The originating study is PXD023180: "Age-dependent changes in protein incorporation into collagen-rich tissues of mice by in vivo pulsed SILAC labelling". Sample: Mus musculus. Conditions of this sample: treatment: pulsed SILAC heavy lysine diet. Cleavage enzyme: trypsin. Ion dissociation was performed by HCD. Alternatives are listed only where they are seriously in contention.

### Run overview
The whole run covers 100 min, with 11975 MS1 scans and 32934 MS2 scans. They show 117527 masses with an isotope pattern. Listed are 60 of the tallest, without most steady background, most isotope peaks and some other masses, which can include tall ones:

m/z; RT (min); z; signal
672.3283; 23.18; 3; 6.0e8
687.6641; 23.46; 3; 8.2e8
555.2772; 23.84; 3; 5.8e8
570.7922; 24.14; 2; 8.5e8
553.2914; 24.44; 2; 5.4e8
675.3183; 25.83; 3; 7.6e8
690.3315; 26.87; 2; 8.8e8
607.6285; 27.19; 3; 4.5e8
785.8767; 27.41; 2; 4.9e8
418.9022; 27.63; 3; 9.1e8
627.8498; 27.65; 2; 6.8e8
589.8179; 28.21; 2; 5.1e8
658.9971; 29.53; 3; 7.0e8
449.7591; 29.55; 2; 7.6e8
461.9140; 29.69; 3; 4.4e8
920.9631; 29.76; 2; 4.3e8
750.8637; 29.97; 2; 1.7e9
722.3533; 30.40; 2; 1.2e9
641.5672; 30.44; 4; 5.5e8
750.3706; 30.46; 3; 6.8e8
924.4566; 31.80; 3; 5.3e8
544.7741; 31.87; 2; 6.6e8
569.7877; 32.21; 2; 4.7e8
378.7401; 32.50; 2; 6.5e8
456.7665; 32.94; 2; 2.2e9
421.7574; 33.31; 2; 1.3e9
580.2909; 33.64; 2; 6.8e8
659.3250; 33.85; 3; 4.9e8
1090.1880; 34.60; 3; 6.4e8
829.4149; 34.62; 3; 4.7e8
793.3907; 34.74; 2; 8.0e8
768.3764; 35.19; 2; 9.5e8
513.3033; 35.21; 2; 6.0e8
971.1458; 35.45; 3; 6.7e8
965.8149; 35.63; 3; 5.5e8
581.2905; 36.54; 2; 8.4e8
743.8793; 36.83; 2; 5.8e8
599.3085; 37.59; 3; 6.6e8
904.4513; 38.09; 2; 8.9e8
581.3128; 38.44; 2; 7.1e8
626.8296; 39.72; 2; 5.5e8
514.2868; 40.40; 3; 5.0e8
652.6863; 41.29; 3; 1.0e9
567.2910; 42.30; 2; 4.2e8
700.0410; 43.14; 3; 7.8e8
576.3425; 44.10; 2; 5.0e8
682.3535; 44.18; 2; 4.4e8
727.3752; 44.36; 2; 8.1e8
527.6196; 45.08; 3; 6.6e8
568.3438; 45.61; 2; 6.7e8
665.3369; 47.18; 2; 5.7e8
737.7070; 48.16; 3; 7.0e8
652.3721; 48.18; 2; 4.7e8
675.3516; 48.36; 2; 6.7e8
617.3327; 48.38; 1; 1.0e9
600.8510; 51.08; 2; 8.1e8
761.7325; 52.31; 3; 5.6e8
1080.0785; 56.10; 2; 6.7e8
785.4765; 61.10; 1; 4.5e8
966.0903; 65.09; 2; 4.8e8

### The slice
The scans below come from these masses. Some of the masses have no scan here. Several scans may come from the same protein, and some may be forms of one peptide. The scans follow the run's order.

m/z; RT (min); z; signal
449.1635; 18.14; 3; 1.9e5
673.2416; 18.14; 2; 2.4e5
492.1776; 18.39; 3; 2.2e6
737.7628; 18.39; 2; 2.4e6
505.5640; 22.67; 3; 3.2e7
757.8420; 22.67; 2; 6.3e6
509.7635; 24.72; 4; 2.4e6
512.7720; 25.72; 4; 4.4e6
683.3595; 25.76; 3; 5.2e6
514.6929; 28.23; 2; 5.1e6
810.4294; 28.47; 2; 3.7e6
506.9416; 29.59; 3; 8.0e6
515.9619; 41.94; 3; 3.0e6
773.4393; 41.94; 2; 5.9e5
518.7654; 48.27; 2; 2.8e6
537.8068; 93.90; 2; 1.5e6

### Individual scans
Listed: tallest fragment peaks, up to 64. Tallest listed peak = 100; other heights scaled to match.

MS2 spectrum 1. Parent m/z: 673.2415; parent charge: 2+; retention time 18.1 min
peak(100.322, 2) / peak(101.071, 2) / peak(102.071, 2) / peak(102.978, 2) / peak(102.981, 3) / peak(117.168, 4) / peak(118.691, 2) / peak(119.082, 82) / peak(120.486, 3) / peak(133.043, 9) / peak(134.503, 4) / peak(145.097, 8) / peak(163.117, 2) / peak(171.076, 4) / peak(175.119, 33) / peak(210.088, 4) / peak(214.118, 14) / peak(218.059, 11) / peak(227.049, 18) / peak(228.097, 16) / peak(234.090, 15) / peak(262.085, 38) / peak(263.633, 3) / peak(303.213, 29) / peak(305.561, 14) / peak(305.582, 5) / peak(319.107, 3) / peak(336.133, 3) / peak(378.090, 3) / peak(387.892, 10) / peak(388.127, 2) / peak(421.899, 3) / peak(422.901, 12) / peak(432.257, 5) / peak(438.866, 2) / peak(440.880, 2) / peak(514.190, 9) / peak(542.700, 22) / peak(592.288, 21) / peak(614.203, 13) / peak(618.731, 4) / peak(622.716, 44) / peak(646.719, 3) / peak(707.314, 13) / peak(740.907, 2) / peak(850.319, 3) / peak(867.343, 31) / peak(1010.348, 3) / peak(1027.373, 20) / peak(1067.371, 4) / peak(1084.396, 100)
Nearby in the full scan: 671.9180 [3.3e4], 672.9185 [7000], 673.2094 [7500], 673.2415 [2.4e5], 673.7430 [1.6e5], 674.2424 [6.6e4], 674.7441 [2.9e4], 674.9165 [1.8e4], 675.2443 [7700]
Annotation:
y1 175.119
y2 303.213
y3 432.257
y4 592.288
y5 707.314
y6 867.343
y7 1027.373
y7^2+ 514.190
y8 1084.396
y8^2+ 542.700
y9^2+ 622.716
b2 262.085
b3 319.107
y6-NH3 850.319
y7-NH3 1010.348
y8-NH3 1067.371
y9-NH3^2+ 614.203
a2 234.090
C(cam)G internal 218.059
C(cam)GC(cam) internal 378.090
immonium C(cam) 133.043
Top hit: TC(cam)GC(cam)C(cam)DC(cam)EKR
Chance of being right: 99%
Also possible: nothing close
From: Collagen alpha-2(VI) chain (Col6a2, Q02788)

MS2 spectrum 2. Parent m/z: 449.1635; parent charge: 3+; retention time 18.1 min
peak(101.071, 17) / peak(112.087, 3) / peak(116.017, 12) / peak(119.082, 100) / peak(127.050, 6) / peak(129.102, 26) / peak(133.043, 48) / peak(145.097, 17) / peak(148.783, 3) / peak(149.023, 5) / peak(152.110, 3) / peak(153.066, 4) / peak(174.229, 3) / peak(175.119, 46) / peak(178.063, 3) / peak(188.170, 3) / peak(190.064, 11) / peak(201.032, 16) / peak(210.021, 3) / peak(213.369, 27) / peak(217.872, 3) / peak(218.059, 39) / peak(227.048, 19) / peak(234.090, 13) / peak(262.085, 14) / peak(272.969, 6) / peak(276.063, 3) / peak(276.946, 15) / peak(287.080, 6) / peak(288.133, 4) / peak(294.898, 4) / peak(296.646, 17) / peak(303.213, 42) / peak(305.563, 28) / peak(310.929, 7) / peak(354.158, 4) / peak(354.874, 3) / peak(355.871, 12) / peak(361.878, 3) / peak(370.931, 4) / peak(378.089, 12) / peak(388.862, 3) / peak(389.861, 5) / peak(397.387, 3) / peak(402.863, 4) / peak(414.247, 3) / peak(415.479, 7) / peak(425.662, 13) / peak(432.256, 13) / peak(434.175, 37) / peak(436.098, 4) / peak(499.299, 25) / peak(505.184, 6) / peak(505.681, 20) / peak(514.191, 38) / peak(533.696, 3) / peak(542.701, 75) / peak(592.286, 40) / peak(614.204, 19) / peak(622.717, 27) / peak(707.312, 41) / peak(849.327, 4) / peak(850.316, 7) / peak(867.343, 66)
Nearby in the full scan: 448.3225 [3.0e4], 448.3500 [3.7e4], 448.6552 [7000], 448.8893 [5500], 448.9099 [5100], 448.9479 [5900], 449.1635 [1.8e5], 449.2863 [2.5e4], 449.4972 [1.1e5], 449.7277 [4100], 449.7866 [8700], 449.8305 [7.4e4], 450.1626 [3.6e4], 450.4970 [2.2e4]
Same neutral mass as scan 1, in a different charge state and at about the same time. Recurring here: scan 1's y2, y3, y4, y5, y6, y7^2+, y8^2+ and y9^2+.
Annotation:
y1 175.119
y2 303.213
y2^2+ 152.110
y3 432.256
y4 592.286
y4^2+ 296.646
y5 707.312
y5^2+ 354.158
y6 867.343
y6^2+ 434.175
y7^2+ 514.191
y8^2+ 542.701
y9^2+ 622.717
y9^3+ 415.479
b2 262.085
y3-H2O 414.247
y4-NH3^2+ 288.133
y6-H2O 849.327
y6-NH3 850.316
y6-NH3^2+ 425.662
y7-H2O^2+ 505.184
y7-NH3^2+ 505.681
y8-H2O^2+ 533.696
y9-NH3^2+ 614.204
a2 234.090
C(cam)G-CO internal 190.064
C(cam)G internal 218.059
C(cam)D internal 276.063
C(cam)GC(cam) internal 378.089
C(cam)C(cam)D internal 436.098
immonium R-NH3 112.087
immonium C(cam) 133.043
Top hit: TC(cam)GC(cam)C(cam)DC(cam)EKR
Chance of being right: 99%
Also possible: nothing close
From: Collagen alpha-2(VI) chain (Col6a2, Q02788)

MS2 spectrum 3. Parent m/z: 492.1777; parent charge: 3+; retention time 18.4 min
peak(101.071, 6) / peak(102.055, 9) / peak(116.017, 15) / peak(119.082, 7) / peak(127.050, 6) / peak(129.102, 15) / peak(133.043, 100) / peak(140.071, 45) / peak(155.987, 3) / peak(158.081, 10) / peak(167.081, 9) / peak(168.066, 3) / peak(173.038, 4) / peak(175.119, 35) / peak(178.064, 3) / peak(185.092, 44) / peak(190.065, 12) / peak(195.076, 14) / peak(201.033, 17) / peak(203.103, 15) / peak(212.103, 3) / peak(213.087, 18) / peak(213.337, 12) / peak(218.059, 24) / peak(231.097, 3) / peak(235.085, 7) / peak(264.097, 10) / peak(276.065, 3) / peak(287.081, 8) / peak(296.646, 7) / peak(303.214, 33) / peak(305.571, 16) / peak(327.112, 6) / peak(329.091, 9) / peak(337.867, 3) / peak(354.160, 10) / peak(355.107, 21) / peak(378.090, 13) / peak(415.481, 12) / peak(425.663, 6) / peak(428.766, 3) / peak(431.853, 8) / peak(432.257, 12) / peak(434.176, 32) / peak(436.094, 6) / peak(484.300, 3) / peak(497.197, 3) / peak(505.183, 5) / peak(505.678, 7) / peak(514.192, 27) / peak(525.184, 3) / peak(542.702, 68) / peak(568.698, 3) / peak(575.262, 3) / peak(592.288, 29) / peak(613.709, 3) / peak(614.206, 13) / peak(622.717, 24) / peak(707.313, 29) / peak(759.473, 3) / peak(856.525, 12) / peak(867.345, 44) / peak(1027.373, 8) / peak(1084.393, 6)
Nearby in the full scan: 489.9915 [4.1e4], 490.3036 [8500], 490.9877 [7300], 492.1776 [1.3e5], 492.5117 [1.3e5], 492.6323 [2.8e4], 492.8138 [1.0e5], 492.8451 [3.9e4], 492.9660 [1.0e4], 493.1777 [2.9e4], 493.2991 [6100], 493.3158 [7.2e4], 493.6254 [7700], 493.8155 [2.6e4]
Relative to scan 2, this peptide measures about 129.04 Da heavier. Recurring here: that scan's y5, y5^2+, y6, y6^2+, y7^2+, y8^2+, y9^2+ and y9^3+.
Annotation:
y1 175.119
y2 303.214
y3 432.257
y4 592.288
y4^2+ 296.646
y5 707.313
y5^2+ 354.160
y6 867.345
y6^2+ 434.176
y7 1027.373
y7^2+ 514.192
y8 1084.393
y8^2+ 542.702
y9^2+ 622.717
y9^3+ 415.481
b2 231.097
y4-NH3 575.262
y6-NH3^2+ 425.663
y7-H2O^2+ 505.183
y7-NH3^2+ 505.678
y9-H2O^2+ 613.709
y9-NH3^2+ 614.206
b2-H2O 213.087
a1 102.055
a2 203.103
C(cam)G-CO internal 190.065
C(cam)G internal 218.059
C(cam)D internal 276.065
C(cam)GC(cam) internal 378.090
C(cam)C(cam)D internal 436.094
immonium C(cam) 133.043
Top hit: ETC(cam)GC(cam)C(cam)DC(cam)EKR
Chance of being right: 99%
Also possible: nothing close
From: Collagen alpha-2(VI) chain (Col6a2, Q02788)

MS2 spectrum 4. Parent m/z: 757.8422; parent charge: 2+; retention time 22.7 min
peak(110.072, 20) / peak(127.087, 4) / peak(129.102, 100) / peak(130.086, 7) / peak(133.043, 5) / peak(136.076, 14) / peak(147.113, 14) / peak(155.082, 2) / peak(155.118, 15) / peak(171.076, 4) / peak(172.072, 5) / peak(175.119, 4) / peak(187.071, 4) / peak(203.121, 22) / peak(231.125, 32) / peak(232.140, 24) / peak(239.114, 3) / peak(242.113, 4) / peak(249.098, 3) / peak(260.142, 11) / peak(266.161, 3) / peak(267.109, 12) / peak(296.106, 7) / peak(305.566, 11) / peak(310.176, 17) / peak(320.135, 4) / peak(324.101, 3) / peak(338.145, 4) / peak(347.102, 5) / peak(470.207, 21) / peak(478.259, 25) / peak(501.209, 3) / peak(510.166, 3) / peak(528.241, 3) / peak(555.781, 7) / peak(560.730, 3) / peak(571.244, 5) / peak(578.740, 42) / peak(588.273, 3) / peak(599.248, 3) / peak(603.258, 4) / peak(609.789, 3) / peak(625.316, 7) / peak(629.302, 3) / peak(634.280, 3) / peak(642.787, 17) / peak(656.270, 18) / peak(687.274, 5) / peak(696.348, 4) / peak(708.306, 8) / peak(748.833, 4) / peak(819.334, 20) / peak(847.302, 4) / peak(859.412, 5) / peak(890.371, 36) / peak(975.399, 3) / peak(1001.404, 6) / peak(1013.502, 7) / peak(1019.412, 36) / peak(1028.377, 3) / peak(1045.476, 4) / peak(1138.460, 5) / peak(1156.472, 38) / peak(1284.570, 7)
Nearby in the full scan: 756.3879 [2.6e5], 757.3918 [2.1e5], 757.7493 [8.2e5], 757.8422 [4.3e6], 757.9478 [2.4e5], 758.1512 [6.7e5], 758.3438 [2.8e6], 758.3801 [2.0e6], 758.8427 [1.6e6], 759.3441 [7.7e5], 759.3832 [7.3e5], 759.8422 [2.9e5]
Annotation:
y1 147.113
y2 310.176
y3 470.207
y4 599.248
y5 656.270
y6 819.334
y7 890.371
y8 1019.412
y9 1156.472
y9^2+ 578.740
y10 1284.570
y10^2+ 642.787
y11^2+ 708.306
b5 625.316
b6 696.348
b7 859.412
b9 1045.476
b10^2+ 603.258
y1-H2O 129.102
y1-NH3 130.086
y8-H2O 1001.404
y8-H2O^2+ 501.209
y9-H2O 1138.460
b4-H2O 478.259
a2 203.121
p-H2O^2+ 748.833
GE internal 187.071
HE-CO internal 239.114
HE-H2O internal 249.098
MK internal 260.142
KH internal 266.161
HE internal 267.109
C(cam)Y-CO internal 296.106
HEA-H2O internal 320.135
C(cam)Y internal 324.101
HEA internal 338.145
GEC(cam) internal 347.102
YGEC(cam) internal 510.166
immonium H 110.072
immonium C(cam) 133.043
immonium Y 136.076
Top hit: VMKHEAYGEC(cam)YK
Chance of being right: 99%
Also possible: nothing close
From: Collagen alpha-2(VI) chain (Col6a2, Q02788)

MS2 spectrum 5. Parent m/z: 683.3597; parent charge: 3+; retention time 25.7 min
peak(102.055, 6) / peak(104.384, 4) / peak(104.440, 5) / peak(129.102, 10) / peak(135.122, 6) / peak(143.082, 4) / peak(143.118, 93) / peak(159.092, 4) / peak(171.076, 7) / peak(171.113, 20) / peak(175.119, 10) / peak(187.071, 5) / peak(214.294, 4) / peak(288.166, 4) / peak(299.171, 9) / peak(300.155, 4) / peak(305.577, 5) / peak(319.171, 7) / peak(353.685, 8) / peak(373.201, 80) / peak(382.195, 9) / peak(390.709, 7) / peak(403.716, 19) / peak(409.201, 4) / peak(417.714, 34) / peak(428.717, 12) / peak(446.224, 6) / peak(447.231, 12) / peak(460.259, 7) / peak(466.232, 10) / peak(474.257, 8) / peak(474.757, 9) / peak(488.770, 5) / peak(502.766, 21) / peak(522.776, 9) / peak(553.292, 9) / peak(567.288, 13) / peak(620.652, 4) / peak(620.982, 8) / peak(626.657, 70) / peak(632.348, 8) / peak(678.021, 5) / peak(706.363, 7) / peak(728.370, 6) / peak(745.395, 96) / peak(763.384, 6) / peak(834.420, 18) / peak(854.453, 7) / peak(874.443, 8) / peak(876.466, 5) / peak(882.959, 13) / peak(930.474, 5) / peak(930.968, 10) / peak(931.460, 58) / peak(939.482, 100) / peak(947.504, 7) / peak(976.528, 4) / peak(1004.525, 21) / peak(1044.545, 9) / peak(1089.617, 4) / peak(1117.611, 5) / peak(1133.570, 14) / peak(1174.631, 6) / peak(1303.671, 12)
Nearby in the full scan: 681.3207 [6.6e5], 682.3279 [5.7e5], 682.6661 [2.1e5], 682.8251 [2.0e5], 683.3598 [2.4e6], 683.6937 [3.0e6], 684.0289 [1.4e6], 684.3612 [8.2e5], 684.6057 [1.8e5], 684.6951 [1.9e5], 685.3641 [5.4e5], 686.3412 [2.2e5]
Annotation:
y1 175.119
y3 319.171
y4 447.231
y5^2+ 288.166
y6 632.348
y7 745.395
y7^2+ 373.201
y8 874.443
y9 931.460
y9^2+ 466.232
y10 1044.545
y10^2+ 522.776
y17^2+ 854.453
y18^2+ 882.959
y19^2+ 939.482
y19^3+ 626.657
b2 171.113
b9 876.466
b11 1004.525
b11^2+ 502.766
b12 1117.611
b13 1174.631
b14 1303.671
y7-NH3 728.370
y8-H2O^2+ 428.717
y19-H2O^2+ 930.474
y19-NH3^2+ 930.968
a2 143.118
a11 976.528
a12 1089.617
P(ox)G-CO internal 143.082
P(ox)G internal 171.076
GE internal 187.071
P(ox)GK internal 299.171
LGE internal 300.155
immonium E 102.055
Top hit: GLP(ox)GPRGPQGALGEP(ox)GKQGSR
Chance of being right: 85%
Also possible: something unlisted 15%
From: Collagen alpha-2(VI) chain (Col6a2, Q02788)

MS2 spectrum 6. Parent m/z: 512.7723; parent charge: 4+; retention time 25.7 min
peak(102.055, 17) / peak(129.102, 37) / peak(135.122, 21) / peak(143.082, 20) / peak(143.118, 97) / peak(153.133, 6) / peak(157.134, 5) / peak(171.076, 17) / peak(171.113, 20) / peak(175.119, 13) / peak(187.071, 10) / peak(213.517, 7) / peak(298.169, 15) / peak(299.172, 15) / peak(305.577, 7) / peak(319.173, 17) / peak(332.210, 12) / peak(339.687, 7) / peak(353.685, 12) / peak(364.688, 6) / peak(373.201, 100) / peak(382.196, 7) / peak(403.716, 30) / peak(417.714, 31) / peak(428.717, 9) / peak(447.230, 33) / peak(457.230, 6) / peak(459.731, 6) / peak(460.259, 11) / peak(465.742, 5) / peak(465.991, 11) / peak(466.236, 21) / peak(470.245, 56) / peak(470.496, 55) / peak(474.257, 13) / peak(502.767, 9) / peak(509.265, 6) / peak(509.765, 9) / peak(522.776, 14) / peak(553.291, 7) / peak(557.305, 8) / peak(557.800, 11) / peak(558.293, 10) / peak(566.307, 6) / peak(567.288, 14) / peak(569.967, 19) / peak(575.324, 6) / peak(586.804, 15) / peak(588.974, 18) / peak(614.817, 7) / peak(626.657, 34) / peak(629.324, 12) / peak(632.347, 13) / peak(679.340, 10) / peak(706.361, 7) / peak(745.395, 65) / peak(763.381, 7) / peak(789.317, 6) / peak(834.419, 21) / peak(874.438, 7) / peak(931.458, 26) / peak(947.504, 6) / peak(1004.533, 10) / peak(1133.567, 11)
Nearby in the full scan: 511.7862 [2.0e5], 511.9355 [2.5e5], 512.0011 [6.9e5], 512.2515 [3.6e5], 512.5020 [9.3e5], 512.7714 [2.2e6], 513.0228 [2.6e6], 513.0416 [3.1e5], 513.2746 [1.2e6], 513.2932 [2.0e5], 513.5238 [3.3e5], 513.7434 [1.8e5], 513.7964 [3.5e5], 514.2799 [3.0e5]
Same neutral mass as scan 5, in a different charge state and at about the same time. Shared peaks include that scan's y6, y7, y7^2+, y8, y9, y9^2+, y10^2+ and y19^3+.
Annotation:
y1 175.119
y3 319.173
y4 447.230
y5 575.324
y6 632.347
y7 745.395
y7^2+ 373.201
y8 874.438
y9 931.458
y9^2+ 466.236
y10^2+ 522.776
y11^2+ 558.293
y12^2+ 586.804
y17^3+ 569.967
y18^3+ 588.974
y19^3+ 626.657
y19^4+ 470.245
b2 171.113
b11 1004.533
b11^2+ 502.767
y7-NH3^2+ 364.688
y8-H2O^2+ 428.717
y9-H2O^2+ 457.230
a2 143.118
P(ox)G-CO internal 143.082
P(ox)G internal 171.076
GE internal 187.071
P(ox)GK internal 299.172
immonium E 102.055
y19^4+ 13C 470.496
Top hit: GLP(ox)GPRGPQGALGEP(ox)GKQGSR
Chance of being right: 60%
Also possible: something unlisted 40%
From: Collagen alpha-2(VI) chain (Col6a2, Q02788), if the peptide is right

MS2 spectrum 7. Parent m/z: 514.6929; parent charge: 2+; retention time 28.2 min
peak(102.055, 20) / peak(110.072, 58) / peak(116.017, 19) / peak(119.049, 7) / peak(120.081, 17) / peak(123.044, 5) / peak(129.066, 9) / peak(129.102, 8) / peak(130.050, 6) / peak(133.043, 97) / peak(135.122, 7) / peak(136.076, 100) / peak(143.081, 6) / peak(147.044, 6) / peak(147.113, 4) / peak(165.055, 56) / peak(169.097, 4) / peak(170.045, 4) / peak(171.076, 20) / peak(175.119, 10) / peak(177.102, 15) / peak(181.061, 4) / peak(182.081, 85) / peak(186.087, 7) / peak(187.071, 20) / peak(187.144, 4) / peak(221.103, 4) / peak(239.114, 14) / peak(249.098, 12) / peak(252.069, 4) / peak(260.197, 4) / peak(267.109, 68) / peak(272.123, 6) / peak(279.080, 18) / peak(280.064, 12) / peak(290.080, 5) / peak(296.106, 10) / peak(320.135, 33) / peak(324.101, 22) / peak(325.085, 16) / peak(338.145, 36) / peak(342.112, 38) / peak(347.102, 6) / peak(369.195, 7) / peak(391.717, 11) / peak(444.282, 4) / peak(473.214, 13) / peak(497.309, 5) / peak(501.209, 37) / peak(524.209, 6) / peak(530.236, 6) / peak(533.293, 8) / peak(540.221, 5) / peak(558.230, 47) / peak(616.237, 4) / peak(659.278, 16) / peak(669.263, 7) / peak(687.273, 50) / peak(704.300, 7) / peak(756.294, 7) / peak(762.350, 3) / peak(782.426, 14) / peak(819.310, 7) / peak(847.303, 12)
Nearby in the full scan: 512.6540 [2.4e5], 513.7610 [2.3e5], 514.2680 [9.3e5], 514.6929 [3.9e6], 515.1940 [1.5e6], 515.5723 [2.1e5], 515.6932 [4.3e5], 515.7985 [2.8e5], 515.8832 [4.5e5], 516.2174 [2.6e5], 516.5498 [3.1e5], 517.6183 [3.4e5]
Annotation:
y1 182.081
y2 342.112
b2 267.109
b3 338.145
b4 501.209
b5 558.230
b6 687.273
b7 847.303
y2-H2O 324.101
b2-H2O 249.098
b3-H2O 320.135
b5-H2O 540.221
b6-H2O 669.263
a2 239.114
a4 473.214
a5 530.236
a6 659.278
a7 819.310
GE internal 187.071
EC(cam) internal 290.080
GEC(cam) internal 347.102
immonium E 102.055
immonium H 110.072
immonium C(cam) 133.043
immonium Y 136.076
Top hit: HEAYGEC(cam)Y
Chance of being right: 99%
Also possible: nothing close
From: Collagen alpha-2(VI) chain (Col6a2, Q02788)

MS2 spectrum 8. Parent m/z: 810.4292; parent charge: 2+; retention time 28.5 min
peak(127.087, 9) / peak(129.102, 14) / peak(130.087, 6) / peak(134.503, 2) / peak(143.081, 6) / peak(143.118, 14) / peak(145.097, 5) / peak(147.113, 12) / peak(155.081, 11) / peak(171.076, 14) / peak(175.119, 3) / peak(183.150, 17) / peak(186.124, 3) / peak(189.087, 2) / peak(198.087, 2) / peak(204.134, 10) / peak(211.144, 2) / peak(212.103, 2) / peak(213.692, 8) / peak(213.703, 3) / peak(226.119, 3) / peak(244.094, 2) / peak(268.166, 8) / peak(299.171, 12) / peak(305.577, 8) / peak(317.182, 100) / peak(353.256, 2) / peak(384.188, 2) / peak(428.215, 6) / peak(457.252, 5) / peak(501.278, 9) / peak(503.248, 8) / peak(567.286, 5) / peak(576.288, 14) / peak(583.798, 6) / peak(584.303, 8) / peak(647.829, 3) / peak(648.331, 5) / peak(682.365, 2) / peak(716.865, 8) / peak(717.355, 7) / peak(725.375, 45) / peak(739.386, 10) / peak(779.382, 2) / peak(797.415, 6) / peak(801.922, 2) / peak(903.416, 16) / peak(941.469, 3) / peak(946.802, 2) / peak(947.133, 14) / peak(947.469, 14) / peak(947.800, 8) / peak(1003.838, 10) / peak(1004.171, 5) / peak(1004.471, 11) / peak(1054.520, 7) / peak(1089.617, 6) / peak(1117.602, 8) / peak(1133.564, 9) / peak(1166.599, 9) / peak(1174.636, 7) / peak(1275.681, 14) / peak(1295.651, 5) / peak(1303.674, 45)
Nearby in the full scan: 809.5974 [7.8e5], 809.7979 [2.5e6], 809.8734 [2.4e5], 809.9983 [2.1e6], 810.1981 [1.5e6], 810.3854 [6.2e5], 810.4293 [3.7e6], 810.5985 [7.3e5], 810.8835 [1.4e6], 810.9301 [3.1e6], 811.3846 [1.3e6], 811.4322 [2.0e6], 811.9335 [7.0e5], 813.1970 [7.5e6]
Annotation:
y1 147.113
y2 204.134
y3 317.182
y5 503.248
y15^2+ 725.375
b3 268.166
b12 1117.602
b13 1174.636
b14 1303.674
y1-H2O 129.102
y1-NH3 130.087
y2-H2O 186.124
y3-H2O 299.171
y4-H2O 428.215
y15-NH3^2+ 716.865
a2 143.118
a12 1089.617
a14 1275.681
p-NH3^2+ 801.922
PG-CO internal 127.087
GP(ox)-CO internal 143.081
PG internal 155.081
GP(ox) internal 171.076
LP-CO internal 183.150
LP internal 211.144
PQ internal 226.119
Top hit: GLPGP(ox)RGPQGALGEP(ox)GK
Chance of being right: 35%
Also possible: GLPGPRGP(ox)QGALGEP(ox)GK 35%; something unlisted 30%
From: Collagen alpha-2(VI) chain (Col6a2, Q02788), if the peptide is right

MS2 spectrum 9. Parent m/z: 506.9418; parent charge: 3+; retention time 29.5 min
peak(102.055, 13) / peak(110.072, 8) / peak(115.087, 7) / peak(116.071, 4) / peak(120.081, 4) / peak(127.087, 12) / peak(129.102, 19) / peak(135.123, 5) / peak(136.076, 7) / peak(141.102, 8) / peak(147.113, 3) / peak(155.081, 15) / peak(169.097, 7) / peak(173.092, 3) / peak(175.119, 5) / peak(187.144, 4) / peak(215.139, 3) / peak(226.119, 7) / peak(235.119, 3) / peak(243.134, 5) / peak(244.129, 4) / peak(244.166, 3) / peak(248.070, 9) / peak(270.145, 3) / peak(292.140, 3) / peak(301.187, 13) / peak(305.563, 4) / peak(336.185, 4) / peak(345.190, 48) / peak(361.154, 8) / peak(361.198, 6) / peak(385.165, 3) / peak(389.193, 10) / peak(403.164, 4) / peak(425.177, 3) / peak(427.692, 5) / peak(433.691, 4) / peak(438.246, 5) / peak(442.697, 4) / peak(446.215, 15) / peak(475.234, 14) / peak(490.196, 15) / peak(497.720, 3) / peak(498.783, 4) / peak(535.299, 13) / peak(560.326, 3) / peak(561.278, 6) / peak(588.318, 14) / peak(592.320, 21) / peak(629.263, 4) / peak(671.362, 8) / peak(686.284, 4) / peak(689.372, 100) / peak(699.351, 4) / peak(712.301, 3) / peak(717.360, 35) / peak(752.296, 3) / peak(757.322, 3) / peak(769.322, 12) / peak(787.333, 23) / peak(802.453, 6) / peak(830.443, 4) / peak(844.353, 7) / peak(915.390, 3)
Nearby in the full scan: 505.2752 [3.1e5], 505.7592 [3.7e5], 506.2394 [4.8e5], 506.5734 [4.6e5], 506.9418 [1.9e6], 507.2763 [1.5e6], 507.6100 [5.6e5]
Annotation:
y1 147.113
y2 244.166
y3 301.187
y4 438.246
y5 535.299
y6 592.320
y7 689.372
y7^2+ 345.190
y8 802.453
b4 475.234
b5 588.318
b6 717.360
b7 830.443
y1-H2O 129.102
b6-H2O 699.351
a5 560.326
PG-CO internal 127.087
PG internal 155.081
LE-CO internal 215.139
PH internal 235.119
LE internal 243.134
SC(cam) internal 248.070
GPH internal 292.140
SC(cam)L internal 361.154
PGPH internal 389.193
C(cam)LE internal 403.164
PGPHG internal 446.215
SC(cam)LE internal 490.196
immonium E 102.055
immonium H 110.072
Top hit: KVSC(cam)LEIPGPHGPK
Chance of being right: 99%
Also possible: nothing close
From: Collagen alpha-2(VI) chain (Col6a2, Q02788)

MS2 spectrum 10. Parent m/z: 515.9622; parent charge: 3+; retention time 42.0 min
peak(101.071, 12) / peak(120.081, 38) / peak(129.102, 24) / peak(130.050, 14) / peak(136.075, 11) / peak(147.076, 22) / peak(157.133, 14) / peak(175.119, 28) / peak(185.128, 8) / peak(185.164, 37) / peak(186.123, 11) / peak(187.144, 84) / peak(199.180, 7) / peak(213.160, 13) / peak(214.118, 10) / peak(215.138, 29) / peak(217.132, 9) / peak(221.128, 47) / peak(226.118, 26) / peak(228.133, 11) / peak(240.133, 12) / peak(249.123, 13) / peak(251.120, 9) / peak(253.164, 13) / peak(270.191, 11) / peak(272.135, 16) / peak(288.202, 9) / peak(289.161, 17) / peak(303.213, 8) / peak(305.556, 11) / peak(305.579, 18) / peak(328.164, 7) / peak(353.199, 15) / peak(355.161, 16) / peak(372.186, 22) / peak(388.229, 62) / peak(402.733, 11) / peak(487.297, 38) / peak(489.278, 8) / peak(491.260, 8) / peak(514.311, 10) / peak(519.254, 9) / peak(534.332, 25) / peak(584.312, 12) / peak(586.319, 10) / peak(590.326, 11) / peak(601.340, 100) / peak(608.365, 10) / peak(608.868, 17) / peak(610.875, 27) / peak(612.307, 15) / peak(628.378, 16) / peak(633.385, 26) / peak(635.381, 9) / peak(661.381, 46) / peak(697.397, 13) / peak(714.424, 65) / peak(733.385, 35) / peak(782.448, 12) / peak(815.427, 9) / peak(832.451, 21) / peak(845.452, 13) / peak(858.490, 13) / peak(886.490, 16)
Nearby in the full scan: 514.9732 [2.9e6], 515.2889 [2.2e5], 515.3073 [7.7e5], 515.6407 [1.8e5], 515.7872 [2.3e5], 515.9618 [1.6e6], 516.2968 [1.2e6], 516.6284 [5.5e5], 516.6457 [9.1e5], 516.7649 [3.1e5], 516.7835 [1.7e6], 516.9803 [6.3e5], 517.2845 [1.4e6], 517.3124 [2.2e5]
Annotation:
y1 175.119
y2 289.161
y3 388.229
y4 487.297
y5 601.340
y6 714.424
b2 215.138
b5 586.319
b6 733.385
b7 832.451
y2-NH3 272.135
y5-NH3 584.312
y6-NH3 697.397
b7-NH3 815.427
a2 187.144
VI-CO internal 185.164
NV-CO internal 186.123
VI internal 213.160
NV internal 214.118
IN internal 228.133
EKN internal 372.186
KNFV internal 489.278
EKNF internal 519.254
immonium F 120.081
Top hit: TLEKNFVINVVNR
Chance of being right: 99%
Also possible: nothing close
From: Collagen alpha-2(VI) chain (Col6a2, Q02788)

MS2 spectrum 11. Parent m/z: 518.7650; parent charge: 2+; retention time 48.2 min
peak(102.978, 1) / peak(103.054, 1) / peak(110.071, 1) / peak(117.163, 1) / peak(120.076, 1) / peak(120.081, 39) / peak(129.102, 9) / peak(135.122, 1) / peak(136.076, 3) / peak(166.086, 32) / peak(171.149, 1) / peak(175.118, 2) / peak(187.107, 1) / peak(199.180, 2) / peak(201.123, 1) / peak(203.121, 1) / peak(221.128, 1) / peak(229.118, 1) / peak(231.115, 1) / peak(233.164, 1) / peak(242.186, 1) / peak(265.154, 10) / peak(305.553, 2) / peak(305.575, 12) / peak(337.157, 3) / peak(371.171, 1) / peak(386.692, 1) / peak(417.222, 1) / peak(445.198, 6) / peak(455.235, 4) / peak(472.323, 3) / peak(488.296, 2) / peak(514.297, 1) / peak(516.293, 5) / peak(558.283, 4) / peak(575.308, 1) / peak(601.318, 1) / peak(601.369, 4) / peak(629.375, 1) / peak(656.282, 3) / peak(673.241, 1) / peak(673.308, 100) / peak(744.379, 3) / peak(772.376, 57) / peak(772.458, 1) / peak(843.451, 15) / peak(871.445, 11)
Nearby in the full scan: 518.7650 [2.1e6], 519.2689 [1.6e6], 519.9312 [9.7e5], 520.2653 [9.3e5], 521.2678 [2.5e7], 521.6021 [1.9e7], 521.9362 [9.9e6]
Annotation:
y1 166.086
y2 265.154
b4 445.198
b5 558.283
b6 673.308
b6^2+ 337.157
b7 772.376
b7^2+ 386.692
b8 871.445
b6-NH3 656.282
a7 744.379
a8 843.451
LD-CO internal 201.123
LD internal 229.118
immonium F 120.081
Top hit: RC(cam)GALDVVF
Chance of being right: 98%
Also possible: nothing close
From: Collagen alpha-2(VI) chain (Col6a2, Q02788)

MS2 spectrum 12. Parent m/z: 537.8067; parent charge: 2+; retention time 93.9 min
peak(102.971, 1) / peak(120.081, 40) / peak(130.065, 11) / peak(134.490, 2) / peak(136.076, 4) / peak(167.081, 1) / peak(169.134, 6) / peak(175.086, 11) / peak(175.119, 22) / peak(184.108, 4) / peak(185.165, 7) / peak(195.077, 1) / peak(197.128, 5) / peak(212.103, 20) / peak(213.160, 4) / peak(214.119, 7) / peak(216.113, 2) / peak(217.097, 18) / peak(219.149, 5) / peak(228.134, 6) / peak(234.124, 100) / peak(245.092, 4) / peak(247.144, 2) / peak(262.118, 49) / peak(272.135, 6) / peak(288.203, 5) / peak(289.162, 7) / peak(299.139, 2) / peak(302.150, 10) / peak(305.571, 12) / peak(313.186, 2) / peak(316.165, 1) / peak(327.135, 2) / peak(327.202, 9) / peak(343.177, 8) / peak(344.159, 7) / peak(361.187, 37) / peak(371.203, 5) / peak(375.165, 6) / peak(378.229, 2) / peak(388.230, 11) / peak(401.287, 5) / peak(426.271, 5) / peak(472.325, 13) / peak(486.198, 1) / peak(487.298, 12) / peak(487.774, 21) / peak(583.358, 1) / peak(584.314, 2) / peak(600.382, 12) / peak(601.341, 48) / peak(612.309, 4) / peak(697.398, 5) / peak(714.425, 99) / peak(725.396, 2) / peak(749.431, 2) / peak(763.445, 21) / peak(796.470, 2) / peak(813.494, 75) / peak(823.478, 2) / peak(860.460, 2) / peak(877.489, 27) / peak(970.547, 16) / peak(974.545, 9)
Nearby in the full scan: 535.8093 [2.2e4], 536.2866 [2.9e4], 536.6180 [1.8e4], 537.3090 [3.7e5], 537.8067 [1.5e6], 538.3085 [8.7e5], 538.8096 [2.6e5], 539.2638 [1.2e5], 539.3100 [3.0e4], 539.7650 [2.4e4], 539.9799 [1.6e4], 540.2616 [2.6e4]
Compared with scan 10, this peptide measures about 471.27 Da lighter. The peaks in common include scan 10's y1, y2, y3, y4, y5 and y6. Moved by the same mass: that scan's b6 to 262.118 (b2 here), b7 to 361.187 (b3 here).
Annotation:
y1 175.119
y2 289.162
y3 388.230
y4 487.298
y5 601.341
y6 714.425
y7 813.494
b2 262.118
b3 361.187
y2-NH3 272.135
y3-NH3 371.203
y5-NH3 584.314
y6-NH3 697.398
y7-NH3 796.470
b2-NH3 245.092
b3-H2O 343.177
b3-NH3 344.159
a2 234.124
VI-CO internal 185.165
VI internal 213.160
NV internal 214.119
FV-CO internal 219.149
IN internal 228.134
FV internal 247.144
NVV internal 313.186
VIN internal 327.202
VINV internal 426.271
immonium F 120.081
Top hit: NFVINVVNR
Chance of being right: 99%
Also possible: nothing close
From: Collagen alpha-2(VI) chain (Col6a2, Q02788)

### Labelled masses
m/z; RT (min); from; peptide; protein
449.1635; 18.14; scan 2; TC(cam)GC(cam)C(cam)DC(cam)EKR; Col6a2
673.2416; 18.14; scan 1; TC(cam)GC(cam)C(cam)DC(cam)EKR; Col6a2
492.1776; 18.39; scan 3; ETC(cam)GC(cam)C(cam)DC(cam)EKR; Col6a2
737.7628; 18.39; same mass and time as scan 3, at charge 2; ETC(cam)GC(cam)C(cam)DC(cam)EKR; Col6a2
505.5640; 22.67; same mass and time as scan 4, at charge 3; VMKHEAYGEC(cam)YK; Col6a2
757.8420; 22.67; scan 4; VMKHEAYGEC(cam)YK; Col6a2
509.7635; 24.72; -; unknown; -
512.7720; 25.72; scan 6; GLP(ox)GPRGPQGALGEP(ox)GKQGSR (uncertain); Col6a2, if the peptide is right
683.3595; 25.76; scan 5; GLP(ox)GPRGPQGALGEP(ox)GKQGSR; Col6a2
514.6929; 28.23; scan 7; HEAYGEC(cam)Y; Col6a2
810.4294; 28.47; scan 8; GLPGP(ox)RGPQGALGEP(ox)GK (only a guess); Col6a2, if the peptide is right
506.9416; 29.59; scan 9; KVSC(cam)LEIPGPHGPK; Col6a2
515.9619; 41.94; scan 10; TLEKNFVINVVNR; Col6a2
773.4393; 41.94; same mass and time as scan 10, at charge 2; TLEKNFVINVVNR; Col6a2
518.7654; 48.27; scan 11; RC(cam)GALDVVF; Col6a2
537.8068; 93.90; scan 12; NFVINVVNR; Col6a2

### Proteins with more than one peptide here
- Scans 1, 2, 3, 4, 5, 7, 9, 10, 11 and 12: 9 peptides of Collagen alpha-2(VI) chain (Col6a2, Q02788). These scans cover residues 252-276, 484-504, 615-633 and 647-659 of its 1034 residues. Scans 6 and 8 may belong here too.